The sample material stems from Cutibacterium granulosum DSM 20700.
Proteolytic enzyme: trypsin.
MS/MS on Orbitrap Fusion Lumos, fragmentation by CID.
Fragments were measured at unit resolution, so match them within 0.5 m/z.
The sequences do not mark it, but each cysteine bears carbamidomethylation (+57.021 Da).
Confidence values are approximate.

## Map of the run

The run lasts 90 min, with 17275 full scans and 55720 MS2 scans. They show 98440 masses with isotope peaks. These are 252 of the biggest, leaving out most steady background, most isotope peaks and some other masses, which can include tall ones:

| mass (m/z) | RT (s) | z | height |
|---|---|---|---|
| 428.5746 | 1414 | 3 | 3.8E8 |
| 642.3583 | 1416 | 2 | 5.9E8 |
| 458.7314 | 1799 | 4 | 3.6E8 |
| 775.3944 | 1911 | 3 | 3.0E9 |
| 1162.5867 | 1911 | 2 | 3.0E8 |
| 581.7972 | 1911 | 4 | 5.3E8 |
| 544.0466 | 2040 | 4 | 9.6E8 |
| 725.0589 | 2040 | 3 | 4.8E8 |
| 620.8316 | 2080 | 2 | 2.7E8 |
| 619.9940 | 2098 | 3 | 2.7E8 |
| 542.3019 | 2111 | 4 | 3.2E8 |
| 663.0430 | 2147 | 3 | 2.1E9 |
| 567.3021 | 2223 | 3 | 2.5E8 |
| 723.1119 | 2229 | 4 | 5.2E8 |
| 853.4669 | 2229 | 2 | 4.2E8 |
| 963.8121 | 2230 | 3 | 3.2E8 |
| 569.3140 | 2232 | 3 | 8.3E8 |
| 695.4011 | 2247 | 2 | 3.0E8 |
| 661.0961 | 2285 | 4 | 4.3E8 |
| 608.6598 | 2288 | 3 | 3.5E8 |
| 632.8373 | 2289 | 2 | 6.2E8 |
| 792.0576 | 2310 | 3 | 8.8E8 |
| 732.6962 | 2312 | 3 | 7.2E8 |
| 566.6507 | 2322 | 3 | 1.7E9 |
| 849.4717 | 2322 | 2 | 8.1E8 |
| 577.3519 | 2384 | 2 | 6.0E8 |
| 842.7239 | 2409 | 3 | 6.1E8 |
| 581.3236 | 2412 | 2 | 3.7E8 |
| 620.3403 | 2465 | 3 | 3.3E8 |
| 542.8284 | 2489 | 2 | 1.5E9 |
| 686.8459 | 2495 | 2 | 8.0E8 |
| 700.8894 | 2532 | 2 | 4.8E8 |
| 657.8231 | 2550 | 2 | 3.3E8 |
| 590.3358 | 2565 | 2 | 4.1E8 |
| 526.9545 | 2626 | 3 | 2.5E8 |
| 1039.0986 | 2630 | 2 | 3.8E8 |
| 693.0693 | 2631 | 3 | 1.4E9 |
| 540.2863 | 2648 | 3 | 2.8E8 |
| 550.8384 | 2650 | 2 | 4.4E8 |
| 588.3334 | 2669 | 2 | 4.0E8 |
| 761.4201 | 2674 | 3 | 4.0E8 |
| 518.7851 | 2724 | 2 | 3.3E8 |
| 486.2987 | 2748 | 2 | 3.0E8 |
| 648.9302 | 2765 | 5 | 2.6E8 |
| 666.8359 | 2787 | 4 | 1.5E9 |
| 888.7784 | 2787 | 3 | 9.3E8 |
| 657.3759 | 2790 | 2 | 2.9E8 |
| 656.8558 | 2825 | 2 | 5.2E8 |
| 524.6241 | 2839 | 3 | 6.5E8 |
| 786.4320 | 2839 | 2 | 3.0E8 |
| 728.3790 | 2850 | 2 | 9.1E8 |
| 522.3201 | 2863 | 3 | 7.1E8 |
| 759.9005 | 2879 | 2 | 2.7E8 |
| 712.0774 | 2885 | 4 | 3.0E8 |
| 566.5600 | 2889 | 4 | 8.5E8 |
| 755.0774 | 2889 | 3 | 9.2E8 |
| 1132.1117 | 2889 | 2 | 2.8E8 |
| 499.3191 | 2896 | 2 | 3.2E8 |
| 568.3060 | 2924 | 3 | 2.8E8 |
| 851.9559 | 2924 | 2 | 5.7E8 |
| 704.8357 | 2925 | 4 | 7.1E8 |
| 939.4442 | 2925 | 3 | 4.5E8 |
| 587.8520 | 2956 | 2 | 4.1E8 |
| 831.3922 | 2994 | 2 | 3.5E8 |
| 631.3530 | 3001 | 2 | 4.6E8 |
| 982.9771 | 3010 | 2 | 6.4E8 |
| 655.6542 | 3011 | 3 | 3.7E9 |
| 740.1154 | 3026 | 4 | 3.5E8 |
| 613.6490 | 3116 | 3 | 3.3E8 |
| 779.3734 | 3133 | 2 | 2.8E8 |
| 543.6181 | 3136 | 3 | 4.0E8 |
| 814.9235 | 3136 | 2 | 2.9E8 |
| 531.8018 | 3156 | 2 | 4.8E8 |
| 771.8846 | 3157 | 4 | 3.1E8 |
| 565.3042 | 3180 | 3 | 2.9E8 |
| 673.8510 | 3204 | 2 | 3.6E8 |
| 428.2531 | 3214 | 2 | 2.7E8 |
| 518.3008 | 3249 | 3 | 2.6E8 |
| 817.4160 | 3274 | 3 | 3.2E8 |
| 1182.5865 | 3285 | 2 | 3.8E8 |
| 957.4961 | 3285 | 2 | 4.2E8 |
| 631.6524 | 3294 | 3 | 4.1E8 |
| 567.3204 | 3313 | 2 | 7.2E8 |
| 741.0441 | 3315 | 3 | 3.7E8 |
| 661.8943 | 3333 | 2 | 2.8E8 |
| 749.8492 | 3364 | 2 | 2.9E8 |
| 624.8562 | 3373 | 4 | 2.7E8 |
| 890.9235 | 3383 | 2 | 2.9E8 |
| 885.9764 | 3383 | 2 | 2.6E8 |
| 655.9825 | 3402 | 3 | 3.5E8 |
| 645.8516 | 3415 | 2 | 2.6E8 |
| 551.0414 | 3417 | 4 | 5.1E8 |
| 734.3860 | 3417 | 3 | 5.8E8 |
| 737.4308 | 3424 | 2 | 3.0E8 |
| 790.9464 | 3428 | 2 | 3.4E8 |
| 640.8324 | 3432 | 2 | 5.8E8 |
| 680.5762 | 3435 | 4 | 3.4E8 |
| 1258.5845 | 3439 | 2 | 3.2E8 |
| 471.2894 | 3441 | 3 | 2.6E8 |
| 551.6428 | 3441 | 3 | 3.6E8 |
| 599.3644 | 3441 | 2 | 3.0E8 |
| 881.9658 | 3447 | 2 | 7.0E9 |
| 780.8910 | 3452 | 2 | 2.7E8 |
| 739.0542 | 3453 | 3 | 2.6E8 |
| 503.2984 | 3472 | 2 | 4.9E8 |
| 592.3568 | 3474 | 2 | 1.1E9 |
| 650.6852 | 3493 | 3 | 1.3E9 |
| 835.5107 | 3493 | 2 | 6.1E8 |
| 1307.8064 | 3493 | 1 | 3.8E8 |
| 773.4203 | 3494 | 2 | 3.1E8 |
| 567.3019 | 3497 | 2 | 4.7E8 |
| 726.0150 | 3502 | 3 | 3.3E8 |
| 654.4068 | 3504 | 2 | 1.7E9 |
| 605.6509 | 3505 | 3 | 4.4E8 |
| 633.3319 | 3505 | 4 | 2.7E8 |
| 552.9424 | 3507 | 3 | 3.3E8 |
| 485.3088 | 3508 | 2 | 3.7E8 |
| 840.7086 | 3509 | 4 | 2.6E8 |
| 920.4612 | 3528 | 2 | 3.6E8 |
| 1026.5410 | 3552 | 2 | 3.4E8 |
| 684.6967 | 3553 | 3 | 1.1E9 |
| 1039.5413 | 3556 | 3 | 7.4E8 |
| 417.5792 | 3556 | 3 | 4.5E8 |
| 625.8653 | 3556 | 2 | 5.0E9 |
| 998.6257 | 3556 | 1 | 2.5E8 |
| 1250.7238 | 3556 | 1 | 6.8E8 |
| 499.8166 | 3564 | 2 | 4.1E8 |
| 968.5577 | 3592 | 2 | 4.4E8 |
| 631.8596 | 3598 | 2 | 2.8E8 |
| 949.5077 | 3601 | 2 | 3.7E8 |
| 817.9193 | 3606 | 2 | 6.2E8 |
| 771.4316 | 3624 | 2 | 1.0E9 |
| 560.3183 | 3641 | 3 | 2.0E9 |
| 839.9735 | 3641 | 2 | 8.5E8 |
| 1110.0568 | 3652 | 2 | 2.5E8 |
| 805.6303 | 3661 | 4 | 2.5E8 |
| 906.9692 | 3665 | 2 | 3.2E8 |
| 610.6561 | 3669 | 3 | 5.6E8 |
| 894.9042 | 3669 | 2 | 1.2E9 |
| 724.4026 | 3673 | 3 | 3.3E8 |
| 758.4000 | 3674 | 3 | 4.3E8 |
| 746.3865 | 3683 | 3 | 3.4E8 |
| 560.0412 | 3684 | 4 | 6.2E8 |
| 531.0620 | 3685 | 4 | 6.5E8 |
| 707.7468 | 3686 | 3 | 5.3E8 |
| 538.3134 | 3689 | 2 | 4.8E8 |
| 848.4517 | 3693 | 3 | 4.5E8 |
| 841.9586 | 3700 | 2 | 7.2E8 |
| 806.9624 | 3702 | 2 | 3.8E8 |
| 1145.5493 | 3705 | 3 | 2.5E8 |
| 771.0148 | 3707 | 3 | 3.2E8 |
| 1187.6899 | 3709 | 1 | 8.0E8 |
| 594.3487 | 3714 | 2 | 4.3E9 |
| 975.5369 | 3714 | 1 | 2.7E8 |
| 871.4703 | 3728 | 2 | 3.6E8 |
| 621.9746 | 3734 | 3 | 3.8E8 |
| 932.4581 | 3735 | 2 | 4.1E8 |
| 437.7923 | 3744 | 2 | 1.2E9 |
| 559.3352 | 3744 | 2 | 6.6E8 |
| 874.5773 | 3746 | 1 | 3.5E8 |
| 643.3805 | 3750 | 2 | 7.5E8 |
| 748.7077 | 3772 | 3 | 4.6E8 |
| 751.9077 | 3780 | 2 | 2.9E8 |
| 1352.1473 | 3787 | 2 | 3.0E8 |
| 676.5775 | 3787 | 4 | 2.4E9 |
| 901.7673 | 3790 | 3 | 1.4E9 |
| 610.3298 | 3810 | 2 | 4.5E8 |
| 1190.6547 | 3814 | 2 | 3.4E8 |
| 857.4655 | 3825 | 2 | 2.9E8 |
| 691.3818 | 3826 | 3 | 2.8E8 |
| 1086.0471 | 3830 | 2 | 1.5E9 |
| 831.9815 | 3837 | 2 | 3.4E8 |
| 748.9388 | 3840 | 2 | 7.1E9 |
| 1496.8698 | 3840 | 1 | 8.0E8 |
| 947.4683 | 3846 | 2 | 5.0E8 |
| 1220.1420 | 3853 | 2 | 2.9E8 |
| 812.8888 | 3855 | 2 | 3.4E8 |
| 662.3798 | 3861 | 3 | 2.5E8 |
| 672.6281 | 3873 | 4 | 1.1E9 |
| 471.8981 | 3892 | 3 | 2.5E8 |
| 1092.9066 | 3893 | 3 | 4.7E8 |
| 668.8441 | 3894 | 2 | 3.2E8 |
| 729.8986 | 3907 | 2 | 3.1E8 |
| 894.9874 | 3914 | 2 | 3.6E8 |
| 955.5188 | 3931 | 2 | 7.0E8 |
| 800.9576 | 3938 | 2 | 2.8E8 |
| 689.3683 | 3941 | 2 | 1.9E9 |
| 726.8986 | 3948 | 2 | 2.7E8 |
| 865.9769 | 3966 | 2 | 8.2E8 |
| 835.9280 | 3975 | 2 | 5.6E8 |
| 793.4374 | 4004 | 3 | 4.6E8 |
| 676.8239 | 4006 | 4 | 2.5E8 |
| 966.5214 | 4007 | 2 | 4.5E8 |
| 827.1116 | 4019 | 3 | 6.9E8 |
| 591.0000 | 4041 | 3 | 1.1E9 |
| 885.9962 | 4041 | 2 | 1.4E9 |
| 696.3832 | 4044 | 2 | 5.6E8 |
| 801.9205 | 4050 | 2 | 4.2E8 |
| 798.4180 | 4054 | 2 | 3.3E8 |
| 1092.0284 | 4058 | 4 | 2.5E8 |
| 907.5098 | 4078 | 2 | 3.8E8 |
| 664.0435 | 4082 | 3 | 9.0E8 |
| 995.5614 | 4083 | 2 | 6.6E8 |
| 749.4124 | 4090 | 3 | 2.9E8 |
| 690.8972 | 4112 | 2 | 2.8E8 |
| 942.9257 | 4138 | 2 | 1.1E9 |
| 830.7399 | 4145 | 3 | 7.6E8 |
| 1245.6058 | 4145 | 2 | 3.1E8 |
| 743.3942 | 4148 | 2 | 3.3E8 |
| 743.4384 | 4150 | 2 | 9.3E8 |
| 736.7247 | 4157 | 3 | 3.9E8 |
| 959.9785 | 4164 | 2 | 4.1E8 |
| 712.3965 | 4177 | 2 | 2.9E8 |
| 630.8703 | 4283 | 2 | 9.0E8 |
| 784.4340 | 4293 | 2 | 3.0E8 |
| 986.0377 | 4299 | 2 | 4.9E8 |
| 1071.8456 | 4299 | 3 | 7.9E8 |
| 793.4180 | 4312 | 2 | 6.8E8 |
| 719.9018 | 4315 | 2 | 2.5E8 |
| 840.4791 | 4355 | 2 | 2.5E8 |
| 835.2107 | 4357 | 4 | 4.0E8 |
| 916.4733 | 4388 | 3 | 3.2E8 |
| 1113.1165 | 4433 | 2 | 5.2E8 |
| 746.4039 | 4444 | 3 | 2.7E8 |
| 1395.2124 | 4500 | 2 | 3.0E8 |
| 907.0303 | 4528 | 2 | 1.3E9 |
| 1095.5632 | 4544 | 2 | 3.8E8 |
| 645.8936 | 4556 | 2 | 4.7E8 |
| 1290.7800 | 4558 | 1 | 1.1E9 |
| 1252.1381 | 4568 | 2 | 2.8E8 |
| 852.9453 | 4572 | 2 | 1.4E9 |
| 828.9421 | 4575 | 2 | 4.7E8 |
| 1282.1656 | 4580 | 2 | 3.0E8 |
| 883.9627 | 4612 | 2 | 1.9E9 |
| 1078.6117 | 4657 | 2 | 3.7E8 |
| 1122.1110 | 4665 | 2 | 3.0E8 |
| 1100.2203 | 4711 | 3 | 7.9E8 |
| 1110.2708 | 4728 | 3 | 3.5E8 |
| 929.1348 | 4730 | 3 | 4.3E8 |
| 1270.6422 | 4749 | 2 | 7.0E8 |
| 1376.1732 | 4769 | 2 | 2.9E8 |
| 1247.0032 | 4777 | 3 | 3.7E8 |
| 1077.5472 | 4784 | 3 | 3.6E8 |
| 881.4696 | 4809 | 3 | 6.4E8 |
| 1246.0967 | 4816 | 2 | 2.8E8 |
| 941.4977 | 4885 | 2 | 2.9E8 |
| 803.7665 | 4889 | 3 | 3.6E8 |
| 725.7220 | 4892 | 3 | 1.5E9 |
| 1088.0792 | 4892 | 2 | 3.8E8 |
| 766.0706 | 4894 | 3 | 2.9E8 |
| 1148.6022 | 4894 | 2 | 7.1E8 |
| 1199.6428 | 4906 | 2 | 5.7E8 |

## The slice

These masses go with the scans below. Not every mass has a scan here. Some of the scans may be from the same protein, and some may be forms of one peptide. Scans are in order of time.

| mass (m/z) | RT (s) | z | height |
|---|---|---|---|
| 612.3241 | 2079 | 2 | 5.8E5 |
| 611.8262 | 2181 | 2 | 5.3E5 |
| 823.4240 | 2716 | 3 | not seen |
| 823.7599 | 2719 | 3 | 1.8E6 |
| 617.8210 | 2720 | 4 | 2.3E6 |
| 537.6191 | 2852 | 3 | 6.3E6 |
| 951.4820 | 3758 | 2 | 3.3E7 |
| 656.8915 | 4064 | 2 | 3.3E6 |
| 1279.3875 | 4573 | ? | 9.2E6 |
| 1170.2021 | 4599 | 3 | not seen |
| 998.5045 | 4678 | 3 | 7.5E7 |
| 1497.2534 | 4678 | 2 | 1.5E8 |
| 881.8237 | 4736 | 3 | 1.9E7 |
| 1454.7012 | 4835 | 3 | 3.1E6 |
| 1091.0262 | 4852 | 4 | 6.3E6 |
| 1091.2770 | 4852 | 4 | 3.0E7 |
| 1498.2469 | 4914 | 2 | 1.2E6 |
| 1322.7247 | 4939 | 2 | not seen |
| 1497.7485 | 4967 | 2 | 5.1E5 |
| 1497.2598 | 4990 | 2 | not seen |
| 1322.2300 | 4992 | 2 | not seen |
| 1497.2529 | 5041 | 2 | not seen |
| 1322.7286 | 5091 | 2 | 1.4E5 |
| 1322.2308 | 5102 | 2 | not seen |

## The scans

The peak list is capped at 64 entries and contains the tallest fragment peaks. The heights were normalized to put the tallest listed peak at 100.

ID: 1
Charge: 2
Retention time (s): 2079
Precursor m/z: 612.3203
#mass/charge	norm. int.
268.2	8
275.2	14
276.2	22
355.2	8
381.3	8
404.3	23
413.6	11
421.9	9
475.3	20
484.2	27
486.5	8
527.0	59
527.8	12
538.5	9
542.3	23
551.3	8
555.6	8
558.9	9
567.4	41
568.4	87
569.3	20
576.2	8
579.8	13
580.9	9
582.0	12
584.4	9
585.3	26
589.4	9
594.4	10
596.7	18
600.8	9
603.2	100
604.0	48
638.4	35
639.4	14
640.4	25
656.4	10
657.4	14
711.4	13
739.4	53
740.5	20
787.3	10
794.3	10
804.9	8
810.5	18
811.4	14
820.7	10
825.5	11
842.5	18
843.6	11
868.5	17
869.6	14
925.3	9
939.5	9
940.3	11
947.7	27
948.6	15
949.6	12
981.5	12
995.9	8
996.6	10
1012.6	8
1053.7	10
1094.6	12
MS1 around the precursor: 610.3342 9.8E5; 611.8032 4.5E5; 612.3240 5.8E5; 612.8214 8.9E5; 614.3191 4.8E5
Candidate: AVLEATAYQ(deam)TR
Estimated confidence: 0.40
Competing matches: AVLEATAYQTR picked at isotope +1 [0.10]
Either deamidation, or the instrument picked a heavier isotope.
From: Glycerol kinase (glpK, A0A9X5LUC9), if the peptide is right
Fragment assignments (first sequence): [(276.2, "y2"), (484.2, "b5"), (567.4, "b6-H2O"), (568.4, "y4"), (569.3, "y4 13C"), (585.3, "b6"), (603.2, "precursor-H2O²⁺"), (638.4, "b7-H2O"), (656.4, "b7"), (940.3, "y8"), (1053.7, "y9")]

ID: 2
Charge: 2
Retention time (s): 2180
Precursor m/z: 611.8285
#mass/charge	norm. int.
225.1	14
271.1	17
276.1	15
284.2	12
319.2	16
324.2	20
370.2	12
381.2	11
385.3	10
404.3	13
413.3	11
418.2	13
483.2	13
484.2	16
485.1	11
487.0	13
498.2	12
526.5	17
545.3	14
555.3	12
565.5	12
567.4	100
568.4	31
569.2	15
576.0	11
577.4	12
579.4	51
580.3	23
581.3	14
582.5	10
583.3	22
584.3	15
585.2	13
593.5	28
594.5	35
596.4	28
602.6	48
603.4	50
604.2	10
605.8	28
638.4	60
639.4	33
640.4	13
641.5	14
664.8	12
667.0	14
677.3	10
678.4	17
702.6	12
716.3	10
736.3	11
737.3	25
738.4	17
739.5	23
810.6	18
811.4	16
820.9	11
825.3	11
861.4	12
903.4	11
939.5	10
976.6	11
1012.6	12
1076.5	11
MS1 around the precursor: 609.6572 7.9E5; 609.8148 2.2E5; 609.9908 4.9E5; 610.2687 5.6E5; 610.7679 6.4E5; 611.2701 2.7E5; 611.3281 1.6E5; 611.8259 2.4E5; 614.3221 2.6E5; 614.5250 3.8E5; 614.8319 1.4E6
Candidate: AVLEATAYQTR
Estimated confidence: 0.99
From: Glycerol kinase (glpK, A0A9X5LUC9)
Fragment assignments: [(284.2, "b3"), (385.3, "a4"), (404.3, "y3"), (413.3, "b4"), (567.4, "y4"), (568.4, "y4 13C"), (602.6, "precursor-H2O²⁺"), (638.4, "y5"), (639.4, "y5 13C"), (739.5, "y6"), (810.6, "y7"), (939.5, "y8")]

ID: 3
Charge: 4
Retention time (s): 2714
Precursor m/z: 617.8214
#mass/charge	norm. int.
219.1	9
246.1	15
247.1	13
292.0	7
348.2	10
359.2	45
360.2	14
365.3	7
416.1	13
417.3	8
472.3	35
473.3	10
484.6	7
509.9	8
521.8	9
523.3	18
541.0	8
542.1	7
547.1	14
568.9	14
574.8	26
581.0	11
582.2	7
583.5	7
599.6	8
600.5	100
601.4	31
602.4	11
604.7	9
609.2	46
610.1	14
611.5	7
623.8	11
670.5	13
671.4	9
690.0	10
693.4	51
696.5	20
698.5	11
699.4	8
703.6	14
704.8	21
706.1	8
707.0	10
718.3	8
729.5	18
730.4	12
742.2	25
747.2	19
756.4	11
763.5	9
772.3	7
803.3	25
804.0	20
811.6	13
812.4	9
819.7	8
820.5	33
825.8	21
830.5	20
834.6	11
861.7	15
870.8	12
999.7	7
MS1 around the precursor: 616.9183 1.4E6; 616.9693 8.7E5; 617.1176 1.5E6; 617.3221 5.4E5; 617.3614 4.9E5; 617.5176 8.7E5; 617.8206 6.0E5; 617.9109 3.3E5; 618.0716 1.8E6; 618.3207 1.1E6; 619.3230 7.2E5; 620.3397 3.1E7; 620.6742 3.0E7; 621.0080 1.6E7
Candidate: VRDLLTMSSGHSPEQTEQLLAR
Estimated confidence: 0.99
From: Beta-lactamase-related domain-containing protein (L860_12330, A0A9X5QZU7)
Fragment assignments: [(246.1, "y2"), (359.2, "y3"), (360.2, "y3 13C"), (365.3, "y6²⁺"), (472.3, "y4"), (473.3, "y4 13C"), (599.6, "b11²⁺"), (600.5, "y5"), (601.4, "y5 13C"), (698.5, "b6"), (729.5, "y6"), (830.5, "y7"), (870.8, "b16²⁺")]

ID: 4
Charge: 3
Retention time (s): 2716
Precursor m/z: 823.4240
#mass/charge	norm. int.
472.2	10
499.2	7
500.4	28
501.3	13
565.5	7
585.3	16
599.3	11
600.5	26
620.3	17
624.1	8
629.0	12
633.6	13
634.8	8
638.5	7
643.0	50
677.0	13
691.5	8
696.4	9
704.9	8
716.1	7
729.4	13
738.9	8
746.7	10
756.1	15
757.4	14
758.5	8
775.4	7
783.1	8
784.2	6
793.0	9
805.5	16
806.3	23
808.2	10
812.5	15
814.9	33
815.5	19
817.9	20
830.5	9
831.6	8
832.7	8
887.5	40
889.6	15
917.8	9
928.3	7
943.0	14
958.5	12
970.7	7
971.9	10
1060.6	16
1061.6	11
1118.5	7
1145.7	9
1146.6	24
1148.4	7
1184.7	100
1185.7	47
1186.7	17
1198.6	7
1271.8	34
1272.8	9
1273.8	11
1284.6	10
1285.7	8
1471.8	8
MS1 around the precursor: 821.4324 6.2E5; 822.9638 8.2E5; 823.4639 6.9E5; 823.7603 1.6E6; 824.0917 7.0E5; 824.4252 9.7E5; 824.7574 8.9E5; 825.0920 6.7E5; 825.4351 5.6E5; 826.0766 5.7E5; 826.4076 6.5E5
Same neutral mass as scan 3, at another charge and at about the same time. The peaks in common include that scan's b11²⁺, y4, y5, y6 and y7.
Candidate: VRDLLTMSSGHSPEQTEQLLAR
Estimated confidence: 0.90
From: Beta-lactamase-related domain-containing protein (L860_12330, A0A9X5QZU7)
Fragment assignments: [(472.2, "y4"), (599.3, "b11²⁺"), (600.5, "y5"), (643.0, "b12²⁺"), (691.5, "b13²⁺"), (704.9, "y12²⁺"), (729.4, "y6"), (756.1, "b14²⁺"), (812.5, "b7-NH3 or y7-H2O"), (830.5, "y7"), (958.5, "y8"), (1060.6, "b10"), (1061.6, "b10 13C"), (1184.7, "y10"), (1185.7, "y10 13C"), (1271.8, "y11"), (1272.8, "y11 13C"), (1284.6, "b12"), (1285.7, "b12 13C")]

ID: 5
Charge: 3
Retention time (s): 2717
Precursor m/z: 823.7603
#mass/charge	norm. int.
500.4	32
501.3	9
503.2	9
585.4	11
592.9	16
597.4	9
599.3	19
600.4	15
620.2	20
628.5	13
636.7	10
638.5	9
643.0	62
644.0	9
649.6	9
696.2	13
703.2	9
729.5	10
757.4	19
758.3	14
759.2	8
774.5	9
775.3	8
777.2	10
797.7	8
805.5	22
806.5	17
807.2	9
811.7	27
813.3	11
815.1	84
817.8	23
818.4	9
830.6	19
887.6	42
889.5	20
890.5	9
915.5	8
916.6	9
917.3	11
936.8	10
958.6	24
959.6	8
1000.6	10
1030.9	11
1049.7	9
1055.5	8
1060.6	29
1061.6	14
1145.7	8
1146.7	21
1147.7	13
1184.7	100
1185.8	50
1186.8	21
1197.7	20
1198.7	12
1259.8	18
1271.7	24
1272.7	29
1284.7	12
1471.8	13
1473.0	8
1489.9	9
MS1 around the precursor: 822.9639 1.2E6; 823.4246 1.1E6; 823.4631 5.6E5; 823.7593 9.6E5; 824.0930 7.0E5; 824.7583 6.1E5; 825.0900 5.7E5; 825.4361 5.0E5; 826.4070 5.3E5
Candidate: VRDLLTMSSGHSPEQTEQLLAR picked at isotope +1
Estimated confidence: 0.99
From: Beta-lactamase-related domain-containing protein (L860_12330, A0A9X5QZU7)
Fragment assignments: [(592.9, "y10²⁺"), (597.4, "b5"), (599.3, "b11²⁺"), (600.4, "y5"), (636.7, "y11²⁺"), (643.0, "b12²⁺"), (729.5, "y6"), (777.2, "y14²⁺"), (817.8, "precursor-H2O³⁺"), (830.6, "y7"), (916.6, "b8"), (936.8, "y17²⁺"), (958.6, "y8"), (959.6, "y8 13C"), (1049.7, "y19²⁺"), (1060.6, "b10"), (1061.6, "b10 13C"), (1184.7, "y10"), (1185.8, "y10 13C"), (1197.7, "b11"), (1198.7, "b11 13C"), (1271.7, "y11"), (1284.7, "b12")]

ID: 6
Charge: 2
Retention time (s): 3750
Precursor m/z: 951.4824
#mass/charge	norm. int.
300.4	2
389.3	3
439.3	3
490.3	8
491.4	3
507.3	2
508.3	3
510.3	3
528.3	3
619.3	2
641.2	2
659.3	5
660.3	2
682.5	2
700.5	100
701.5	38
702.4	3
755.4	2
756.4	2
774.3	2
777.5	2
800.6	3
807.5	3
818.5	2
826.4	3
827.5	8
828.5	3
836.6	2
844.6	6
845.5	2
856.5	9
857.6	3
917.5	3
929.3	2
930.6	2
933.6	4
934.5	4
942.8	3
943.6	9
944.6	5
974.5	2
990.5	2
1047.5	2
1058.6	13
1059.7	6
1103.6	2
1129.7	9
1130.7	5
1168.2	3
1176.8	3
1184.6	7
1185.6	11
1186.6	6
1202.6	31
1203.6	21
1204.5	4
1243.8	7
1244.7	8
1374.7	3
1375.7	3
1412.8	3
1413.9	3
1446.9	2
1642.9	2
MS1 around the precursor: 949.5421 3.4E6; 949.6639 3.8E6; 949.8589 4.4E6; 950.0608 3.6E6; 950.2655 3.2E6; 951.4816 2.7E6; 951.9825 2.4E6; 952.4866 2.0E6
Candidate: EVLDAMNADSGVPLTELK
Estimated confidence: 0.99
From: Glycerol kinase (glpK, A0A9X5LUC9)
Fragment assignments: [(389.3, "y3"), (439.3, "b4-H2O"), (490.3, "y4"), (491.4, "y4 13C"), (510.3, "b5-H2O"), (528.3, "b5"), (659.3, "b6"), (660.3, "b6 13C"), (700.5, "y6"), (701.5, "y6 13C"), (755.4, "b7-H2O"), (756.4, "b7-NH3"), (826.4, "b8-H2O"), (827.5, "b8-NH3"), (828.5, "b8-NH3 13C"), (856.5, "y8"), (857.6, "y8 13C"), (943.6, "y9"), (944.6, "y9 13C"), (1058.6, "y10"), (1059.7, "y10 13C"), (1103.6, "b11"), (1129.7, "y11"), (1130.7, "y11 13C"), (1184.6, "b12-H2O"), (1185.6, "b12-NH3"), (1186.6, "b12-NH3 13C"), (1202.6, "b12"), (1203.6, "b12 13C"), (1243.8, "y12"), (1374.7, "y13"), (1375.7, "y13 13C"), (1412.8, "b14"), (1413.9, "b14 13C")]

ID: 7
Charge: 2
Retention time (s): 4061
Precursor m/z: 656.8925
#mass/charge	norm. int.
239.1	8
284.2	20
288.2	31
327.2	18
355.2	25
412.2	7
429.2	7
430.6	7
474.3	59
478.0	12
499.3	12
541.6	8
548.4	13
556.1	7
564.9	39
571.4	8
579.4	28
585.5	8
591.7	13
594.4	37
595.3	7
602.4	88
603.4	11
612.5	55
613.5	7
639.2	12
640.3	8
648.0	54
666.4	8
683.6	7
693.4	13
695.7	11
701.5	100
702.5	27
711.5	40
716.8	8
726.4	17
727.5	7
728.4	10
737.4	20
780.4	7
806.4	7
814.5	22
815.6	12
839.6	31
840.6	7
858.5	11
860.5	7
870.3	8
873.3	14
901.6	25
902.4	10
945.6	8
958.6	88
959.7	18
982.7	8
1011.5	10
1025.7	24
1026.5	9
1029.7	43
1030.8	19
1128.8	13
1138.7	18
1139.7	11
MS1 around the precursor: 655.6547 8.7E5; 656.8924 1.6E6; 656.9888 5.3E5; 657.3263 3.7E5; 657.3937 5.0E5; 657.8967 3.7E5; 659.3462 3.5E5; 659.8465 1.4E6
Candidate: IAVAGSLVQWLR
Estimated confidence: 0.99
From: Glycerol kinase (glpK, A0A9X5LUC9)
Fragment assignments: [(284.2, "b3"), (288.2, "y2"), (327.2, "a4"), (355.2, "b4"), (412.2, "b5"), (474.3, "y3"), (499.3, "b6"), (564.9, "y10²⁺"), (594.4, "b7-H2O"), (595.3, "b7-H2O 13C"), (602.4, "y4"), (603.4, "y4 13C"), (612.5, "b7"), (613.5, "b7 13C"), (648.0, "precursor-H2O²⁺"), (693.4, "b8-H2O"), (701.5, "y5"), (702.5, "y5 13C"), (711.5, "b8"), (814.5, "y6"), (815.6, "y6 13C"), (839.6, "b9"), (840.6, "b9 13C"), (901.6, "y7"), (958.6, "y8"), (959.7, "y8 13C"), (1025.7, "b10"), (1026.5, "b10 13C"), (1029.7, "y9"), (1030.8, "y9 13C"), (1128.8, "y10"), (1138.7, "b11"), (1139.7, "b11 13C")]

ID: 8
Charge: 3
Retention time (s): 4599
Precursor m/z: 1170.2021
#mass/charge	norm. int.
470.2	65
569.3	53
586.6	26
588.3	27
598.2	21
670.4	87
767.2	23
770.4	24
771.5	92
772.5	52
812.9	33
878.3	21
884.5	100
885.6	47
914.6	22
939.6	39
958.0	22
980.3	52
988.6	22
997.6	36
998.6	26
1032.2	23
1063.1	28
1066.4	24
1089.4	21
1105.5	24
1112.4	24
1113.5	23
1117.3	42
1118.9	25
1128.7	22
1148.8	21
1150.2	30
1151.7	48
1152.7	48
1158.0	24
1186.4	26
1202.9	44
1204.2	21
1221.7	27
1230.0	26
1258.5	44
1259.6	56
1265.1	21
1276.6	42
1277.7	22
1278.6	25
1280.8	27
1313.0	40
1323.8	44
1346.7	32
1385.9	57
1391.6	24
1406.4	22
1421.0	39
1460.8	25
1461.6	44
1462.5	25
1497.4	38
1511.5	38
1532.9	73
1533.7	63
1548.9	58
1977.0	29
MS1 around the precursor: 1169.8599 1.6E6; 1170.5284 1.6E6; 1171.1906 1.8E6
Candidate: NTYGTGCFMLMNTGQEAVFSEN(deam)GLLTTVCYK picked at isotope +1
Estimated confidence: 0.90
From: Glycerol kinase (glpK, A0A9X5LUC9)
Fragment assignments: [(470.2, "y3"), (569.3, "y4"), (670.4, "y5"), (767.2, "y13²⁺"), (771.5, "y6"), (772.5, "y6 13C"), (884.5, "y7"), (885.6, "y7 13C"), (980.3, "y17²⁺"), (988.6, "b18²⁺"), (997.6, "y8"), (998.6, "y8 13C"), (1105.5, "b20²⁺"), (1151.7, "y10-H2O"), (1276.6, "b11"), (1277.7, "b11 13C"), (1313.0, "b24²⁺"), (1385.9, "y12"), (1532.9, "y13"), (1533.7, "y13 13C")]

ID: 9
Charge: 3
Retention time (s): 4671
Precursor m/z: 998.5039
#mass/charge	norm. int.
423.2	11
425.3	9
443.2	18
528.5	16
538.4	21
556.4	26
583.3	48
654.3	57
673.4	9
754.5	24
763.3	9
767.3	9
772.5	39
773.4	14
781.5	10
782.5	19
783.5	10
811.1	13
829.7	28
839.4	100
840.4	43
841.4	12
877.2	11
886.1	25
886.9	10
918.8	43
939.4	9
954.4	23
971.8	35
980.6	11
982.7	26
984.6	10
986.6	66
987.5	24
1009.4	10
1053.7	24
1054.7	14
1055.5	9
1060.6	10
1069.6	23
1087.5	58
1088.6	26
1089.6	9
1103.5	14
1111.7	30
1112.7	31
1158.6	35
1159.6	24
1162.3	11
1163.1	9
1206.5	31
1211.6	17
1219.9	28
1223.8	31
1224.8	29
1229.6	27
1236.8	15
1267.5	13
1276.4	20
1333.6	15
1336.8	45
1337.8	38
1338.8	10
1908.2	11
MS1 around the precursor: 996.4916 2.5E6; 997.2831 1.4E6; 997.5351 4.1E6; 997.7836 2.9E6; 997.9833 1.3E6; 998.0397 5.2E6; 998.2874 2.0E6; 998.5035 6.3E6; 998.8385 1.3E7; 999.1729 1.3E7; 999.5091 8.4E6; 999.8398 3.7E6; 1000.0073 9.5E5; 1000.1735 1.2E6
Candidate: ESLLIDTPIAGILGDQQAATFGQACFEK
Estimated confidence: 0.99
From: Glycerol kinase (glpK, A0A9X5LUC9)
Fragment assignments: [(423.2, "y3"), (425.3, "b4-H2O"), (443.2, "b4"), (538.4, "b5-H2O"), (556.4, "b5"), (583.3, "y4"), (654.3, "y5"), (754.5, "b7-H2O"), (772.5, "b7"), (773.4, "b7 13C"), (782.5, "y6"), (783.5, "y6 13C"), (829.7, "y15²⁺"), (839.4, "y7"), (840.4, "y7 13C"), (877.2, "y16-H2O²⁺"), (886.1, "y16²⁺"), (918.8, "b18²⁺"), (954.4, "b19²⁺"), (982.7, "b9"), (986.6, "y8"), (987.5, "y8 13C"), (1053.7, "b10"), (1054.7, "b10 13C"), (1087.5, "y9"), (1088.6, "y9 13C"), (1111.7, "y21²⁺"), (1158.6, "y10"), (1159.6, "y10 13C"), (1162.3, "y22²⁺"), (1206.5, "b24²⁺"), (1211.6, "y11-H2O"), (1219.9, "y23²⁺"), (1223.8, "b12"), (1224.8, "b12 13C"), (1229.6, "y11"), (1276.4, "y24²⁺"), (1336.8, "b13"), (1337.8, "b13 13C")]

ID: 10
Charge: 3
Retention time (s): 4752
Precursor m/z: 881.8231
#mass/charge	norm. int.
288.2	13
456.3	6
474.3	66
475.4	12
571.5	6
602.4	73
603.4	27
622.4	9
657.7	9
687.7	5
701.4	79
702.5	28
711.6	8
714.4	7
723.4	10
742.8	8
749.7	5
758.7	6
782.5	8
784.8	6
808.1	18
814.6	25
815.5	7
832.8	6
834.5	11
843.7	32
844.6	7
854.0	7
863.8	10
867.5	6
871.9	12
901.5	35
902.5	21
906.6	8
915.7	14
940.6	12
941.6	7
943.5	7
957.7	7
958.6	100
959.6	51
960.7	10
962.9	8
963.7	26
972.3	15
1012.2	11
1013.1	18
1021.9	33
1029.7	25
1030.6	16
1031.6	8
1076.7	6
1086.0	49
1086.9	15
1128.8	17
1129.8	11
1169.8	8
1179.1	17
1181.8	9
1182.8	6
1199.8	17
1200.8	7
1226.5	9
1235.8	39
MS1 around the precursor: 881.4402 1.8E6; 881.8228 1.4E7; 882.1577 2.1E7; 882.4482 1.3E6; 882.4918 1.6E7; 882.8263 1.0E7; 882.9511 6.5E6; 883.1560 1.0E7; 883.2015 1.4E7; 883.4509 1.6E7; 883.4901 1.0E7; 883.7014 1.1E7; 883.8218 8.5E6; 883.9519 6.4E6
Compared with scan 7, the neutral mass is about 1330.68 Da heavier. Shared peaks include that scan's y3, y4, y5, y6, y7, y8, y9 and y10.
Candidate: LGDKPTVYALEGSIAVAGSLVQWLR
Estimated confidence: 0.99
From: Glycerol kinase (glpK, A0A9X5LUC9)
Fragment assignments: [(288.2, "y2"), (456.3, "y3-H2O"), (474.3, "y3"), (475.4, "y3 13C"), (602.4, "y4"), (603.4, "y4 13C"), (701.4, "y5"), (702.5, "y5 13C"), (723.4, "b14²⁺"), (758.7, "b15²⁺"), (808.1, "b16²⁺"), (814.6, "y6"), (815.5, "y6 13C"), (834.5, "b17-H2O²⁺"), (843.7, "b17²⁺"), (871.9, "b18²⁺"), (901.5, "y7"), (902.5, "y7 13C"), (906.6, "b19-H2O²⁺"), (915.7, "b19²⁺"), (940.6, "y8-H2O"), (958.6, "y8"), (959.6, "y8 13C"), (972.3, "b20²⁺"), (1021.9, "b21²⁺"), (1029.7, "y9"), (1030.6, "y9 13C"), (1076.7, "b22-H2O²⁺"), (1086.0, "b22²⁺"), (1128.8, "y10"), (1129.8, "y10 13C"), (1181.8, "y11-H2O"), (1199.8, "y11"), (1200.8, "y11 13C"), (1226.5, "b24-H2O²⁺")]

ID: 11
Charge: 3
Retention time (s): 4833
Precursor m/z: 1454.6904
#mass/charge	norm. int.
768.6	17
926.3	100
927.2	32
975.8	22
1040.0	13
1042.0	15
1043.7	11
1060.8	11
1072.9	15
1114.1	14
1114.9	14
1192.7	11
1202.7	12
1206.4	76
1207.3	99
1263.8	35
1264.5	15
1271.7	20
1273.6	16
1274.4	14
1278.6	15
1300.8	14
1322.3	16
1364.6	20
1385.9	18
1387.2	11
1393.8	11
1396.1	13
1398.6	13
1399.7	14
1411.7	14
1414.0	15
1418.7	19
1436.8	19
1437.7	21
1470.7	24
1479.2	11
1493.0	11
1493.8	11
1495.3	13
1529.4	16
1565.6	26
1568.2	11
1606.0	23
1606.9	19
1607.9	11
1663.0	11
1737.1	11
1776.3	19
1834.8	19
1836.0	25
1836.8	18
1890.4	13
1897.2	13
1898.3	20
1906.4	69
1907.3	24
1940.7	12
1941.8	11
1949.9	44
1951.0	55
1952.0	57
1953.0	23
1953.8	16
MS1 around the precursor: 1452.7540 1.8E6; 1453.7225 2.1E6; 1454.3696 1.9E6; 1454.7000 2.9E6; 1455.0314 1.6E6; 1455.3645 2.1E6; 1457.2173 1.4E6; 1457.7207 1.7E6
Candidate: no confident match

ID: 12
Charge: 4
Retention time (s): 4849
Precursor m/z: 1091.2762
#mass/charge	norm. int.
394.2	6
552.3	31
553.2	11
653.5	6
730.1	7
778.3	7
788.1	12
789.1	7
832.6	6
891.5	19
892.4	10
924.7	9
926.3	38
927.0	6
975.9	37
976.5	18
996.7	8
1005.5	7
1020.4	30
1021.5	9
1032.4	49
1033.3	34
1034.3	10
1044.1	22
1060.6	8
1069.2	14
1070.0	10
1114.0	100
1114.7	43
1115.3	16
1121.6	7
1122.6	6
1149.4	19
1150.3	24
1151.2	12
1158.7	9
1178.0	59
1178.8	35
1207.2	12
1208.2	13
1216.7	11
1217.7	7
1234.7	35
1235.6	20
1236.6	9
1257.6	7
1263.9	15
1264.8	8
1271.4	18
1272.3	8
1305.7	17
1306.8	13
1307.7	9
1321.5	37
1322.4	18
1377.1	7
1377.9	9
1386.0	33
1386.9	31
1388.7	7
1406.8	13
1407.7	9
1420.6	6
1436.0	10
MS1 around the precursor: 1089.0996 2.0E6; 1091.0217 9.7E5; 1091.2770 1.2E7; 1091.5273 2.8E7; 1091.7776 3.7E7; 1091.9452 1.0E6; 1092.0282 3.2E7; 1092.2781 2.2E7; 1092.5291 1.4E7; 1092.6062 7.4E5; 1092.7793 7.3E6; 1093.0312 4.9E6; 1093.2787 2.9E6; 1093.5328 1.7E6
Candidate: unknown

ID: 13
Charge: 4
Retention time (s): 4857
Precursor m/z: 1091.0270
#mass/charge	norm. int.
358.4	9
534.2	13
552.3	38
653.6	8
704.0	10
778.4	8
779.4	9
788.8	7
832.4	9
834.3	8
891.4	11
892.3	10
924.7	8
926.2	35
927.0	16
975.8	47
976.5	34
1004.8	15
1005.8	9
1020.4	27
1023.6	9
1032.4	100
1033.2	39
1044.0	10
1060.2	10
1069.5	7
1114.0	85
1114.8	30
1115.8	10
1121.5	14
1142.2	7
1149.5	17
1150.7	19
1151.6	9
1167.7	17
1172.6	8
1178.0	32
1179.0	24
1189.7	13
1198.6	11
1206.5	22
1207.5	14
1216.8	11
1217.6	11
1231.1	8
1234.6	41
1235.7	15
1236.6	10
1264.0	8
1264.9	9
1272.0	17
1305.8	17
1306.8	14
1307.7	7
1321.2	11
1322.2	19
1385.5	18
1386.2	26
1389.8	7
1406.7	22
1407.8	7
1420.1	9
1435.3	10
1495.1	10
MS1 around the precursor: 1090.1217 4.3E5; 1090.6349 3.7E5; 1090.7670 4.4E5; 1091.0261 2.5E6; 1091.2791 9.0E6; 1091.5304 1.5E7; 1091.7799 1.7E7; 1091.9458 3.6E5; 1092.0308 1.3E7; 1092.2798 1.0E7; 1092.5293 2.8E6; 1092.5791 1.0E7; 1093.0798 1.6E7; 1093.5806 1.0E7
Candidate: MFDSAPEIETLATSVEDNGGAYIVPAFSGLFAPYWRPDAR
Estimated confidence: 0.90
From: Glycerol kinase (glpK, A0A9X5LUC9)
Fragment assignments: [(534.2, "b5-H2O"), (552.3, "b5"), (704.0, "b13²⁺"), (778.4, "b7"), (891.4, "b8"), (926.2, "y16²⁺"), (975.8, "y17²⁺"), (1020.4, "b9"), (1121.5, "b10"), (1149.5, "y20²⁺"), (1178.0, "y21²⁺"), (1206.5, "b23²⁺ or y22²⁺"), (1234.6, "b11"), (1235.7, "b11 13C"), (1305.8, "b12"), (1306.8, "b12 13C"), (1385.5, "y25²⁺"), (1406.7, "b13"), (1407.8, "b13 13C")]

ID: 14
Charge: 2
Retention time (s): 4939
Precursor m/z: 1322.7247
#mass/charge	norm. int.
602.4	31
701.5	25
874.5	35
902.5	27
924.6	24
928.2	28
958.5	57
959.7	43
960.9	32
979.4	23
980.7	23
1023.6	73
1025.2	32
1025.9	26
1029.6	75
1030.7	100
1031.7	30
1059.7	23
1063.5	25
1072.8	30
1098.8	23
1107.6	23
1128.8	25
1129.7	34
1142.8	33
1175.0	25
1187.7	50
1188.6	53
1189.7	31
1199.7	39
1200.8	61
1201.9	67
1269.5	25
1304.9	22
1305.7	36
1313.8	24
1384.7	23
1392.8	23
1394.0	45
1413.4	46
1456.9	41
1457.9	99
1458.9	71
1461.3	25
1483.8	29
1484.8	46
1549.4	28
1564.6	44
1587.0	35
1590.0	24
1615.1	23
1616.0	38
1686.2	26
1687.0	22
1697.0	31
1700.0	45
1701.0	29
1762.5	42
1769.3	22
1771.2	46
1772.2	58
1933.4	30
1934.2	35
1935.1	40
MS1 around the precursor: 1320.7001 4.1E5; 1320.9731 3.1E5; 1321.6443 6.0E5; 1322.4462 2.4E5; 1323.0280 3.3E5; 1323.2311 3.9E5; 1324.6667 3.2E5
Candidate: LGDKPTVYALEGSIAVAGSLVQ(deam)WLR
Estimated confidence: 0.30
From: Glycerol kinase (glpK, A0A9X5LUC9), if the peptide is right
Fragment assignments: [(874.5, "b8"), (902.5, "y7"), (1030.7, "y9"), (1031.7, "y9 13C"), (1129.7, "y10"), (1187.7, "b11"), (1200.8, "y11"), (1457.9, "y14"), (1458.9, "y14 13C"), (1587.0, "y15"), (1615.1, "b16"), (1700.0, "y16"), (1701.0, "y16 13C"), (1771.2, "y17"), (1772.2, "y17 13C")]

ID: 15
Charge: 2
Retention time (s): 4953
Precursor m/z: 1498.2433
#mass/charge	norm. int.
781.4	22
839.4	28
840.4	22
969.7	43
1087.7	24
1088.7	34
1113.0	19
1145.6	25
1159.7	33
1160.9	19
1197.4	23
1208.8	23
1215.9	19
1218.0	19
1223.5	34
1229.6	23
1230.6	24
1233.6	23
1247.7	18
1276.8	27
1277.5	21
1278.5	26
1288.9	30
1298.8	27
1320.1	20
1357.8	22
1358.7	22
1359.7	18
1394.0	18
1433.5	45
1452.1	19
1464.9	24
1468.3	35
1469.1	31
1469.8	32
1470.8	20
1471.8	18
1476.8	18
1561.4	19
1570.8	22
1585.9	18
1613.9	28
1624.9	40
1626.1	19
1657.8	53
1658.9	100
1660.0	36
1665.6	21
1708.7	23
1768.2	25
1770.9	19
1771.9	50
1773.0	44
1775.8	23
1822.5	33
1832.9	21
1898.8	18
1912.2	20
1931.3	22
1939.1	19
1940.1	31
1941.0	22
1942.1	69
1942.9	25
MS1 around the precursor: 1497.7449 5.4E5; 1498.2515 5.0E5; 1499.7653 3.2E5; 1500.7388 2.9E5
Candidate: ESLLIDTPIAGILGDQQAATFGQ(deam)ACFEK picked at isotope +1
Estimated confidence: 0.55
Competing matches: ESLLIDTPIAGILGDQ(deam)QAATFGQACFEK picked at isotope +1 [0.10]
From: Glycerol kinase (glpK, A0A9X5LUC9), if the peptide is right
Fragment assignments (first sequence): [(1088.7, "y9"), (1159.7, "y10"), (1160.9, "y10 13C"), (1230.6, "y11"), (1276.8, "y24²⁺"), (1358.7, "y12"), (1359.7, "y12 13C"), (1394.0, "b14"), (1433.5, "y27²⁺"), (1469.8, "y13-NH3"), (1470.8, "y13-NH3 13C"), (1658.9, "y15"), (1660.0, "y15 13C"), (1771.9, "y16"), (1773.0, "y16 13C"), (1942.1, "y18"), (1942.9, "y18 13C")]

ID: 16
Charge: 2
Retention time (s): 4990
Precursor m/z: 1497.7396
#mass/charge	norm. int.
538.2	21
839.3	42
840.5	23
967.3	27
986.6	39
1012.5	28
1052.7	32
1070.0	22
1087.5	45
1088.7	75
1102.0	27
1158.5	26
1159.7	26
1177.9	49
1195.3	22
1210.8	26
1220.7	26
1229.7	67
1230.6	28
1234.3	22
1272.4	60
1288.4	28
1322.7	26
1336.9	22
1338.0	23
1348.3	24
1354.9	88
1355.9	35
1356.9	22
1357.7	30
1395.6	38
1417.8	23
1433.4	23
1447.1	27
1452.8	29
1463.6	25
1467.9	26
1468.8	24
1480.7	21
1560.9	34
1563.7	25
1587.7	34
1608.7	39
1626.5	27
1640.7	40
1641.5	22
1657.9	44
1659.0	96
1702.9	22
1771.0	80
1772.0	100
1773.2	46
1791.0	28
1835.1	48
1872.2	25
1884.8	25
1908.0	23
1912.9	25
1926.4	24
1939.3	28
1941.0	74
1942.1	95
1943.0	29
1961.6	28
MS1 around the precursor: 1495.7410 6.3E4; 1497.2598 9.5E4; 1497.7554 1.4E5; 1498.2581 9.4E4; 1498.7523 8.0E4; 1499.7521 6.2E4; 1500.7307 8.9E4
Relative to scan 9, this peptide measures about 0.97 Da heavier. The peaks in common include that scan's b13, y7, y8, y9, y10 and y11.
Candidate: ESLLIDTPIAGILGDQ(deam)QAATFGQACFEK
Estimated confidence: 0.70
Competing matches: ESLLIDTPIAGILGDQQ(deam)AATFGQACFEK [0.05]
Same sequence; the site is what is uncertain.
From: Glycerol kinase (glpK, A0A9X5LUC9), if the peptide is right
Fragment assignments (first sequence): [(839.3, "y7"), (840.5, "y7 13C"), (986.6, "y8"), (1087.5, "y9"), (1158.5, "y10"), (1229.7, "y11"), (1230.6, "y11 13C"), (1336.9, "b13"), (1338.0, "b13 13C"), (1357.7, "y12"), (1433.4, "y27²⁺"), (1659.0, "y15"), (1772.0, "y16"), (1773.2, "y16 13C"), (1884.8, "y17"), (1908.0, "b19")]

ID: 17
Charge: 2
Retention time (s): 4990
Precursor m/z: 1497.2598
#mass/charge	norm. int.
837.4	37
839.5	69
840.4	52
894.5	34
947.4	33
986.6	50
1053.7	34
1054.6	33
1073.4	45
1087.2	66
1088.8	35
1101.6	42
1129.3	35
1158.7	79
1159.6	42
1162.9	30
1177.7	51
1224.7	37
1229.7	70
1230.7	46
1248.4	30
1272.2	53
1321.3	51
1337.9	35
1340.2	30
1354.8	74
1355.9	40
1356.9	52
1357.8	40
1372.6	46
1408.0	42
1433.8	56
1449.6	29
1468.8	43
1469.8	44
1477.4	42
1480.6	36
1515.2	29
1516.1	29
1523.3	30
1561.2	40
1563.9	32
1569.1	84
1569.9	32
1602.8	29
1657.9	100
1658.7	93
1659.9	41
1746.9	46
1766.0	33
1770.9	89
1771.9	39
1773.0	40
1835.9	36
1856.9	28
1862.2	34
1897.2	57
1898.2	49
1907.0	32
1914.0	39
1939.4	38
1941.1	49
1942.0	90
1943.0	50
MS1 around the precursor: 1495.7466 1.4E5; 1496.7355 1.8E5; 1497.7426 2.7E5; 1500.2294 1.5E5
The same neutral mass as scan 9, at another charge, but 5 min later. The peaks in common include scan 9's b10, y7, y8, y10 and y11.
Candidate: ESLLIDTPIAGILGDQQAATFGQACFEK
Estimated confidence: 0.90
From: Glycerol kinase (glpK, A0A9X5LUC9)
Fragment assignments: [(839.5, "y7"), (986.6, "y8"), (1053.7, "b10"), (1158.7, "y10"), (1159.6, "y10 13C"), (1229.7, "y11"), (1230.7, "y11 13C"), (1357.8, "y12"), (1657.9, "y15"), (1658.7, "y15 13C"), (1770.9, "y16"), (1771.9, "y16 13C"), (1941.1, "y18")]

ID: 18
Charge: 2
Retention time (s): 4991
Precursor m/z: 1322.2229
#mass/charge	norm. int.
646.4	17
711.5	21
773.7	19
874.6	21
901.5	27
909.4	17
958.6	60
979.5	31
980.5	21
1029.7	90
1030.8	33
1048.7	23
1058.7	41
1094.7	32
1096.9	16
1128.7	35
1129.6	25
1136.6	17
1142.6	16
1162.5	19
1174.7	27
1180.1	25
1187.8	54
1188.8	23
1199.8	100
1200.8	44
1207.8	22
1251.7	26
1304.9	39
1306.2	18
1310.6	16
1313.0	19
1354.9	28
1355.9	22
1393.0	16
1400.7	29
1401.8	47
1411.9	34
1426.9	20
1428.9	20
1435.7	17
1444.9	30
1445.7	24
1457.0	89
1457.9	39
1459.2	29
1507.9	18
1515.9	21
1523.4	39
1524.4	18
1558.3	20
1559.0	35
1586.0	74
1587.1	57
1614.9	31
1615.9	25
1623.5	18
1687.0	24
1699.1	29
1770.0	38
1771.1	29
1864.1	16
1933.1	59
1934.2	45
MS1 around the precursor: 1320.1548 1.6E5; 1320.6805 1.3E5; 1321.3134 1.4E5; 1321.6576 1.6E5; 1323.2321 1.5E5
Same neutral mass as scan 10, at another charge, but 4 min later. The peaks in common include that scan's y7, y8, y9, y10 and y11.
Candidate: LGDKPTVYALEGSIAVAGSLVQWLR
Estimated confidence: 0.90
From: Glycerol kinase (glpK, A0A9X5LUC9)
Fragment assignments: [(711.5, "b7"), (874.6, "b8"), (901.5, "y7"), (958.6, "y8"), (1029.7, "y9"), (1030.8, "y9 13C"), (1058.7, "b10"), (1128.7, "y10"), (1129.6, "y10 13C"), (1180.1, "y22²⁺"), (1187.8, "b11"), (1188.8, "b11 13C"), (1199.8, "y11"), (1200.8, "y11 13C"), (1313.0, "y12"), (1426.9, "b14-H2O"), (1444.9, "b14"), (1445.7, "b14 13C"), (1457.0, "y14"), (1457.9, "y14 13C"), (1515.9, "b15"), (1586.0, "y15"), (1587.1, "y15 13C"), (1614.9, "b16"), (1615.9, "b16 13C"), (1699.1, "y16"), (1770.0, "y17"), (1771.1, "y17 13C"), (1933.1, "y18"), (1934.2, "y18 13C")]

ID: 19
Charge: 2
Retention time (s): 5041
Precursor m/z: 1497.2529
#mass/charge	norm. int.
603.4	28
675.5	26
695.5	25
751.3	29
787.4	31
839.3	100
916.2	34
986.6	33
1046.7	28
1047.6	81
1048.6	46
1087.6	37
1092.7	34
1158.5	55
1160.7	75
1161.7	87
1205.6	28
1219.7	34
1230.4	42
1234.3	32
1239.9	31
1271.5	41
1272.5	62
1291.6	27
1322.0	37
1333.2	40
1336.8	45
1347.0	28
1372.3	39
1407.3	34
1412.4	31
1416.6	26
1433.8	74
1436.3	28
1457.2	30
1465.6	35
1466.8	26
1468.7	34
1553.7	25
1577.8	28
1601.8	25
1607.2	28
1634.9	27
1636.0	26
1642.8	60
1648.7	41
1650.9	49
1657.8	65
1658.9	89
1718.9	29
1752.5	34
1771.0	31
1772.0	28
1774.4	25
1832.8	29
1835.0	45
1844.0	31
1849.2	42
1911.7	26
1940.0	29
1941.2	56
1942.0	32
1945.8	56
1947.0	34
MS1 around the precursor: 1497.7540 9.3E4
Same neutral mass as scan 9, in a different charge state, but 6 min later. The peaks in common include that scan's b13, y7, y8, y9, y10 and y23²⁺.
Candidate: ESLLIDTPIAGILGDQQAATFGQACFEK
Estimated confidence: 0.90
From: Glycerol kinase (glpK, A0A9X5LUC9)
Fragment assignments: [(839.3, "y7"), (986.6, "y8"), (1087.6, "y9"), (1092.7, "b11-H2O"), (1158.5, "y10"), (1205.6, "b12-H2O"), (1219.7, "y23²⁺"), (1336.8, "b13"), (1657.8, "y15"), (1771.0, "y16"), (1772.0, "y16 13C"), (1941.2, "y18"), (1942.0, "y18 13C")]

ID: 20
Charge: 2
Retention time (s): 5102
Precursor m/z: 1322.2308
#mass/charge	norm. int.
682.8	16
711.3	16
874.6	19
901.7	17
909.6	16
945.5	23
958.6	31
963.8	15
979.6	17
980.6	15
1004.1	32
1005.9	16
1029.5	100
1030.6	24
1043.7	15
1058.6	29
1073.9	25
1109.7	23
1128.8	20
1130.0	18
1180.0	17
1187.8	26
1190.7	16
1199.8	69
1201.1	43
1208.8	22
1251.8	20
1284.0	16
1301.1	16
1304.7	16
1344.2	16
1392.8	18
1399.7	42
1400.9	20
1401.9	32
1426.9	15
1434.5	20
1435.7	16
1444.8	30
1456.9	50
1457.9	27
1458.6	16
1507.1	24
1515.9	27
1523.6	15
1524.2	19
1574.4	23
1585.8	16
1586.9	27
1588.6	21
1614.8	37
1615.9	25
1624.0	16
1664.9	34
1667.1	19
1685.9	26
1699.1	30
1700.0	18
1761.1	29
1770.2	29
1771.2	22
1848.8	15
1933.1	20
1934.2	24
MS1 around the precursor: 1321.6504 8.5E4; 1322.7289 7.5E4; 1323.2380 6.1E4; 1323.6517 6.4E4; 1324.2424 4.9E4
The same neutral mass as scan 10, in a different charge state, but 6 min later. Recurring here: that scan's y7, y8, y9, y10 and y11.
Candidate: LGDKPTVYALEGSIAVAGSLVQWLR
Estimated confidence: 0.99
From: Glycerol kinase (glpK, A0A9X5LUC9)
Fragment assignments: [(711.3, "b7"), (874.6, "b8"), (901.7, "y7"), (945.5, "b9"), (958.6, "y8"), (1029.5, "y9"), (1058.6, "b10"), (1128.8, "y10"), (1130.0, "y10 13C"), (1180.0, "y22²⁺"), (1187.8, "b11"), (1199.8, "y11"), (1399.7, "y13"), (1426.9, "b14-H2O"), (1444.8, "b14"), (1456.9, "y14"), (1457.9, "y14 13C"), (1515.9, "b15"), (1585.8, "y15"), (1614.8, "b16"), (1615.9, "b16 13C"), (1685.9, "b17"), (1699.1, "y16"), (1700.0, "y16 13C"), (1770.2, "y17"), (1771.2, "y17 13C"), (1933.1, "y18"), (1934.2, "y18 13C")]

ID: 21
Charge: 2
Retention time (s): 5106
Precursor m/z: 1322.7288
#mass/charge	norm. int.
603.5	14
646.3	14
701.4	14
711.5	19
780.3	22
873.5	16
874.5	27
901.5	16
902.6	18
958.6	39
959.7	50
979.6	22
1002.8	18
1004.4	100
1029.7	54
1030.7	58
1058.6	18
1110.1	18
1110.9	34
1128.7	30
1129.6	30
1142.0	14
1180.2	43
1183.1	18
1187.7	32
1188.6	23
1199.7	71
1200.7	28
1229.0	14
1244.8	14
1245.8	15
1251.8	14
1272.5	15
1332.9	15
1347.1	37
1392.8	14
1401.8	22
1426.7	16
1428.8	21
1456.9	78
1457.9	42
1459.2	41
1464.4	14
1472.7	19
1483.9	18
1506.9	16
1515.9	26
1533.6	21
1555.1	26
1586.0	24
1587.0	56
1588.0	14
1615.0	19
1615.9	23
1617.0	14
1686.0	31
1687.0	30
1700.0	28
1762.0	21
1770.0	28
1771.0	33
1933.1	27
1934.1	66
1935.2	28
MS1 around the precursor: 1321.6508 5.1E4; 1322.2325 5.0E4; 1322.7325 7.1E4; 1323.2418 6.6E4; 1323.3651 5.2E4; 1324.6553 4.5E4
Candidate: LGDKPTVYALEGSIAVAGSLVQWLR picked at isotope +1
Estimated confidence: 0.40
Competing matches: LGDKPTVYALEGSIAVAGSLVQ(deam)WLR [0.30]
Either deamidation, or the instrument picked a heavier isotope.
From: Glycerol kinase (glpK, A0A9X5LUC9), if the peptide is right
Fragment assignments (first sequence): [(701.4, "y5"), (711.5, "b7"), (874.5, "b8"), (901.5, "y7"), (958.6, "y8"), (1029.7, "y9"), (1058.6, "b10"), (1128.7, "y10"), (1187.7, "b11"), (1188.6, "b11 13C"), (1199.7, "y11"), (1200.7, "y11 13C"), (1244.8, "b12"), (1456.9, "y14"), (1457.9, "y14 13C"), (1515.9, "b15"), (1586.0, "y15"), (1615.0, "b16"), (1615.9, "b16 13C"), (1686.0, "b17"), (1687.0, "b17 13C"), (1770.0, "y17"), (1771.0, "y17 13C"), (1933.1, "y18")]

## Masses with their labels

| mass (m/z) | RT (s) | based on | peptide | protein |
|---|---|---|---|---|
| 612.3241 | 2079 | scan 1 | AVLEATAYQ(deam)TR (only a guess) | glpK, if the peptide is right |
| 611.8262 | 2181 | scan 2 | AVLEATAYQTR | glpK |
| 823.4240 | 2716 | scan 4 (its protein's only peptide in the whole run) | VRDLLTMSSGHSPEQTEQLLAR | Beta-lactamase-related domain-containing protein (A0A9X5QZU7) (rests on one peptide) |
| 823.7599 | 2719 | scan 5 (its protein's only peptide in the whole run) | VRDLLTMSSGHSPEQTEQLLAR picked at isotope +1 | Beta-lactamase-related domain-containing protein (A0A9X5QZU7) (rests on one peptide) |
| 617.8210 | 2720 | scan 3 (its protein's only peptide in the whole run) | VRDLLTMSSGHSPEQTEQLLAR | Beta-lactamase-related domain-containing protein (A0A9X5QZU7) (rests on one peptide) |
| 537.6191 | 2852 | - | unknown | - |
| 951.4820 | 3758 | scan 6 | EVLDAMNADSGVPLTELK | glpK |
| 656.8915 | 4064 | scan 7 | IAVAGSLVQWLR | glpK |
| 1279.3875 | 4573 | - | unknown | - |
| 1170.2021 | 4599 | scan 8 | NTYGTGCFMLMNTGQEAVFSEN(deam)GLLTTVCYK picked at isotope +1 | glpK |
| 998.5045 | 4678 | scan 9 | ESLLIDTPIAGILGDQQAATFGQACFEK | glpK |
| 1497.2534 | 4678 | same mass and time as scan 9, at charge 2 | ESLLIDTPIAGILGDQQAATFGQACFEK | glpK |
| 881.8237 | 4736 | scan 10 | LGDKPTVYALEGSIAVAGSLVQWLR | glpK |
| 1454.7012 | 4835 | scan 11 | unknown | - |
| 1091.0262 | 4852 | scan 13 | MFDSAPEIETLATSVEDNGGAYIVPAFSGLFAPYWRPDAR | glpK |
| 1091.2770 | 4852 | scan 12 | unknown | - |
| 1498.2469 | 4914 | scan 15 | ESLLIDTPIAGILGDQQAATFGQ(deam)ACFEK picked at isotope +1 (uncertain) | glpK, if the peptide is right |
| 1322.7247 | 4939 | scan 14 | LGDKPTVYALEGSIAVAGSLVQ(deam)WLR (only a guess) | glpK, if the peptide is right |
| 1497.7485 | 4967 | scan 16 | ESLLIDTPIAGILGDQ(deam)QAATFGQACFEK (uncertain) | glpK, if the peptide is right |
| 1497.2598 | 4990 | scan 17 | ESLLIDTPIAGILGDQQAATFGQACFEK | glpK |
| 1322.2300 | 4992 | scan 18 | LGDKPTVYALEGSIAVAGSLVQWLR | glpK |
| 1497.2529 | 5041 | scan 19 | ESLLIDTPIAGILGDQQAATFGQACFEK | glpK |
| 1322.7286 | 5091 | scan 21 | LGDKPTVYALEGSIAVAGSLVQWLR picked at isotope +1 (only a guess) | glpK, if the peptide is right |
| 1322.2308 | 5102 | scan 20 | LGDKPTVYALEGSIAVAGSLVQWLR | glpK |

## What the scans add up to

- Scans 2, 6, 7, 8, 9, 10, 13, 17, 18, 19 and 20: 7 peptides of Glycerol kinase (glpK, A0A9X5LUC9). These scans cover residues 234-261, 266-321, 326-365 and 383-411 of its 507 residues. Scans 1, 14, 15, 16 and 21 may belong here too.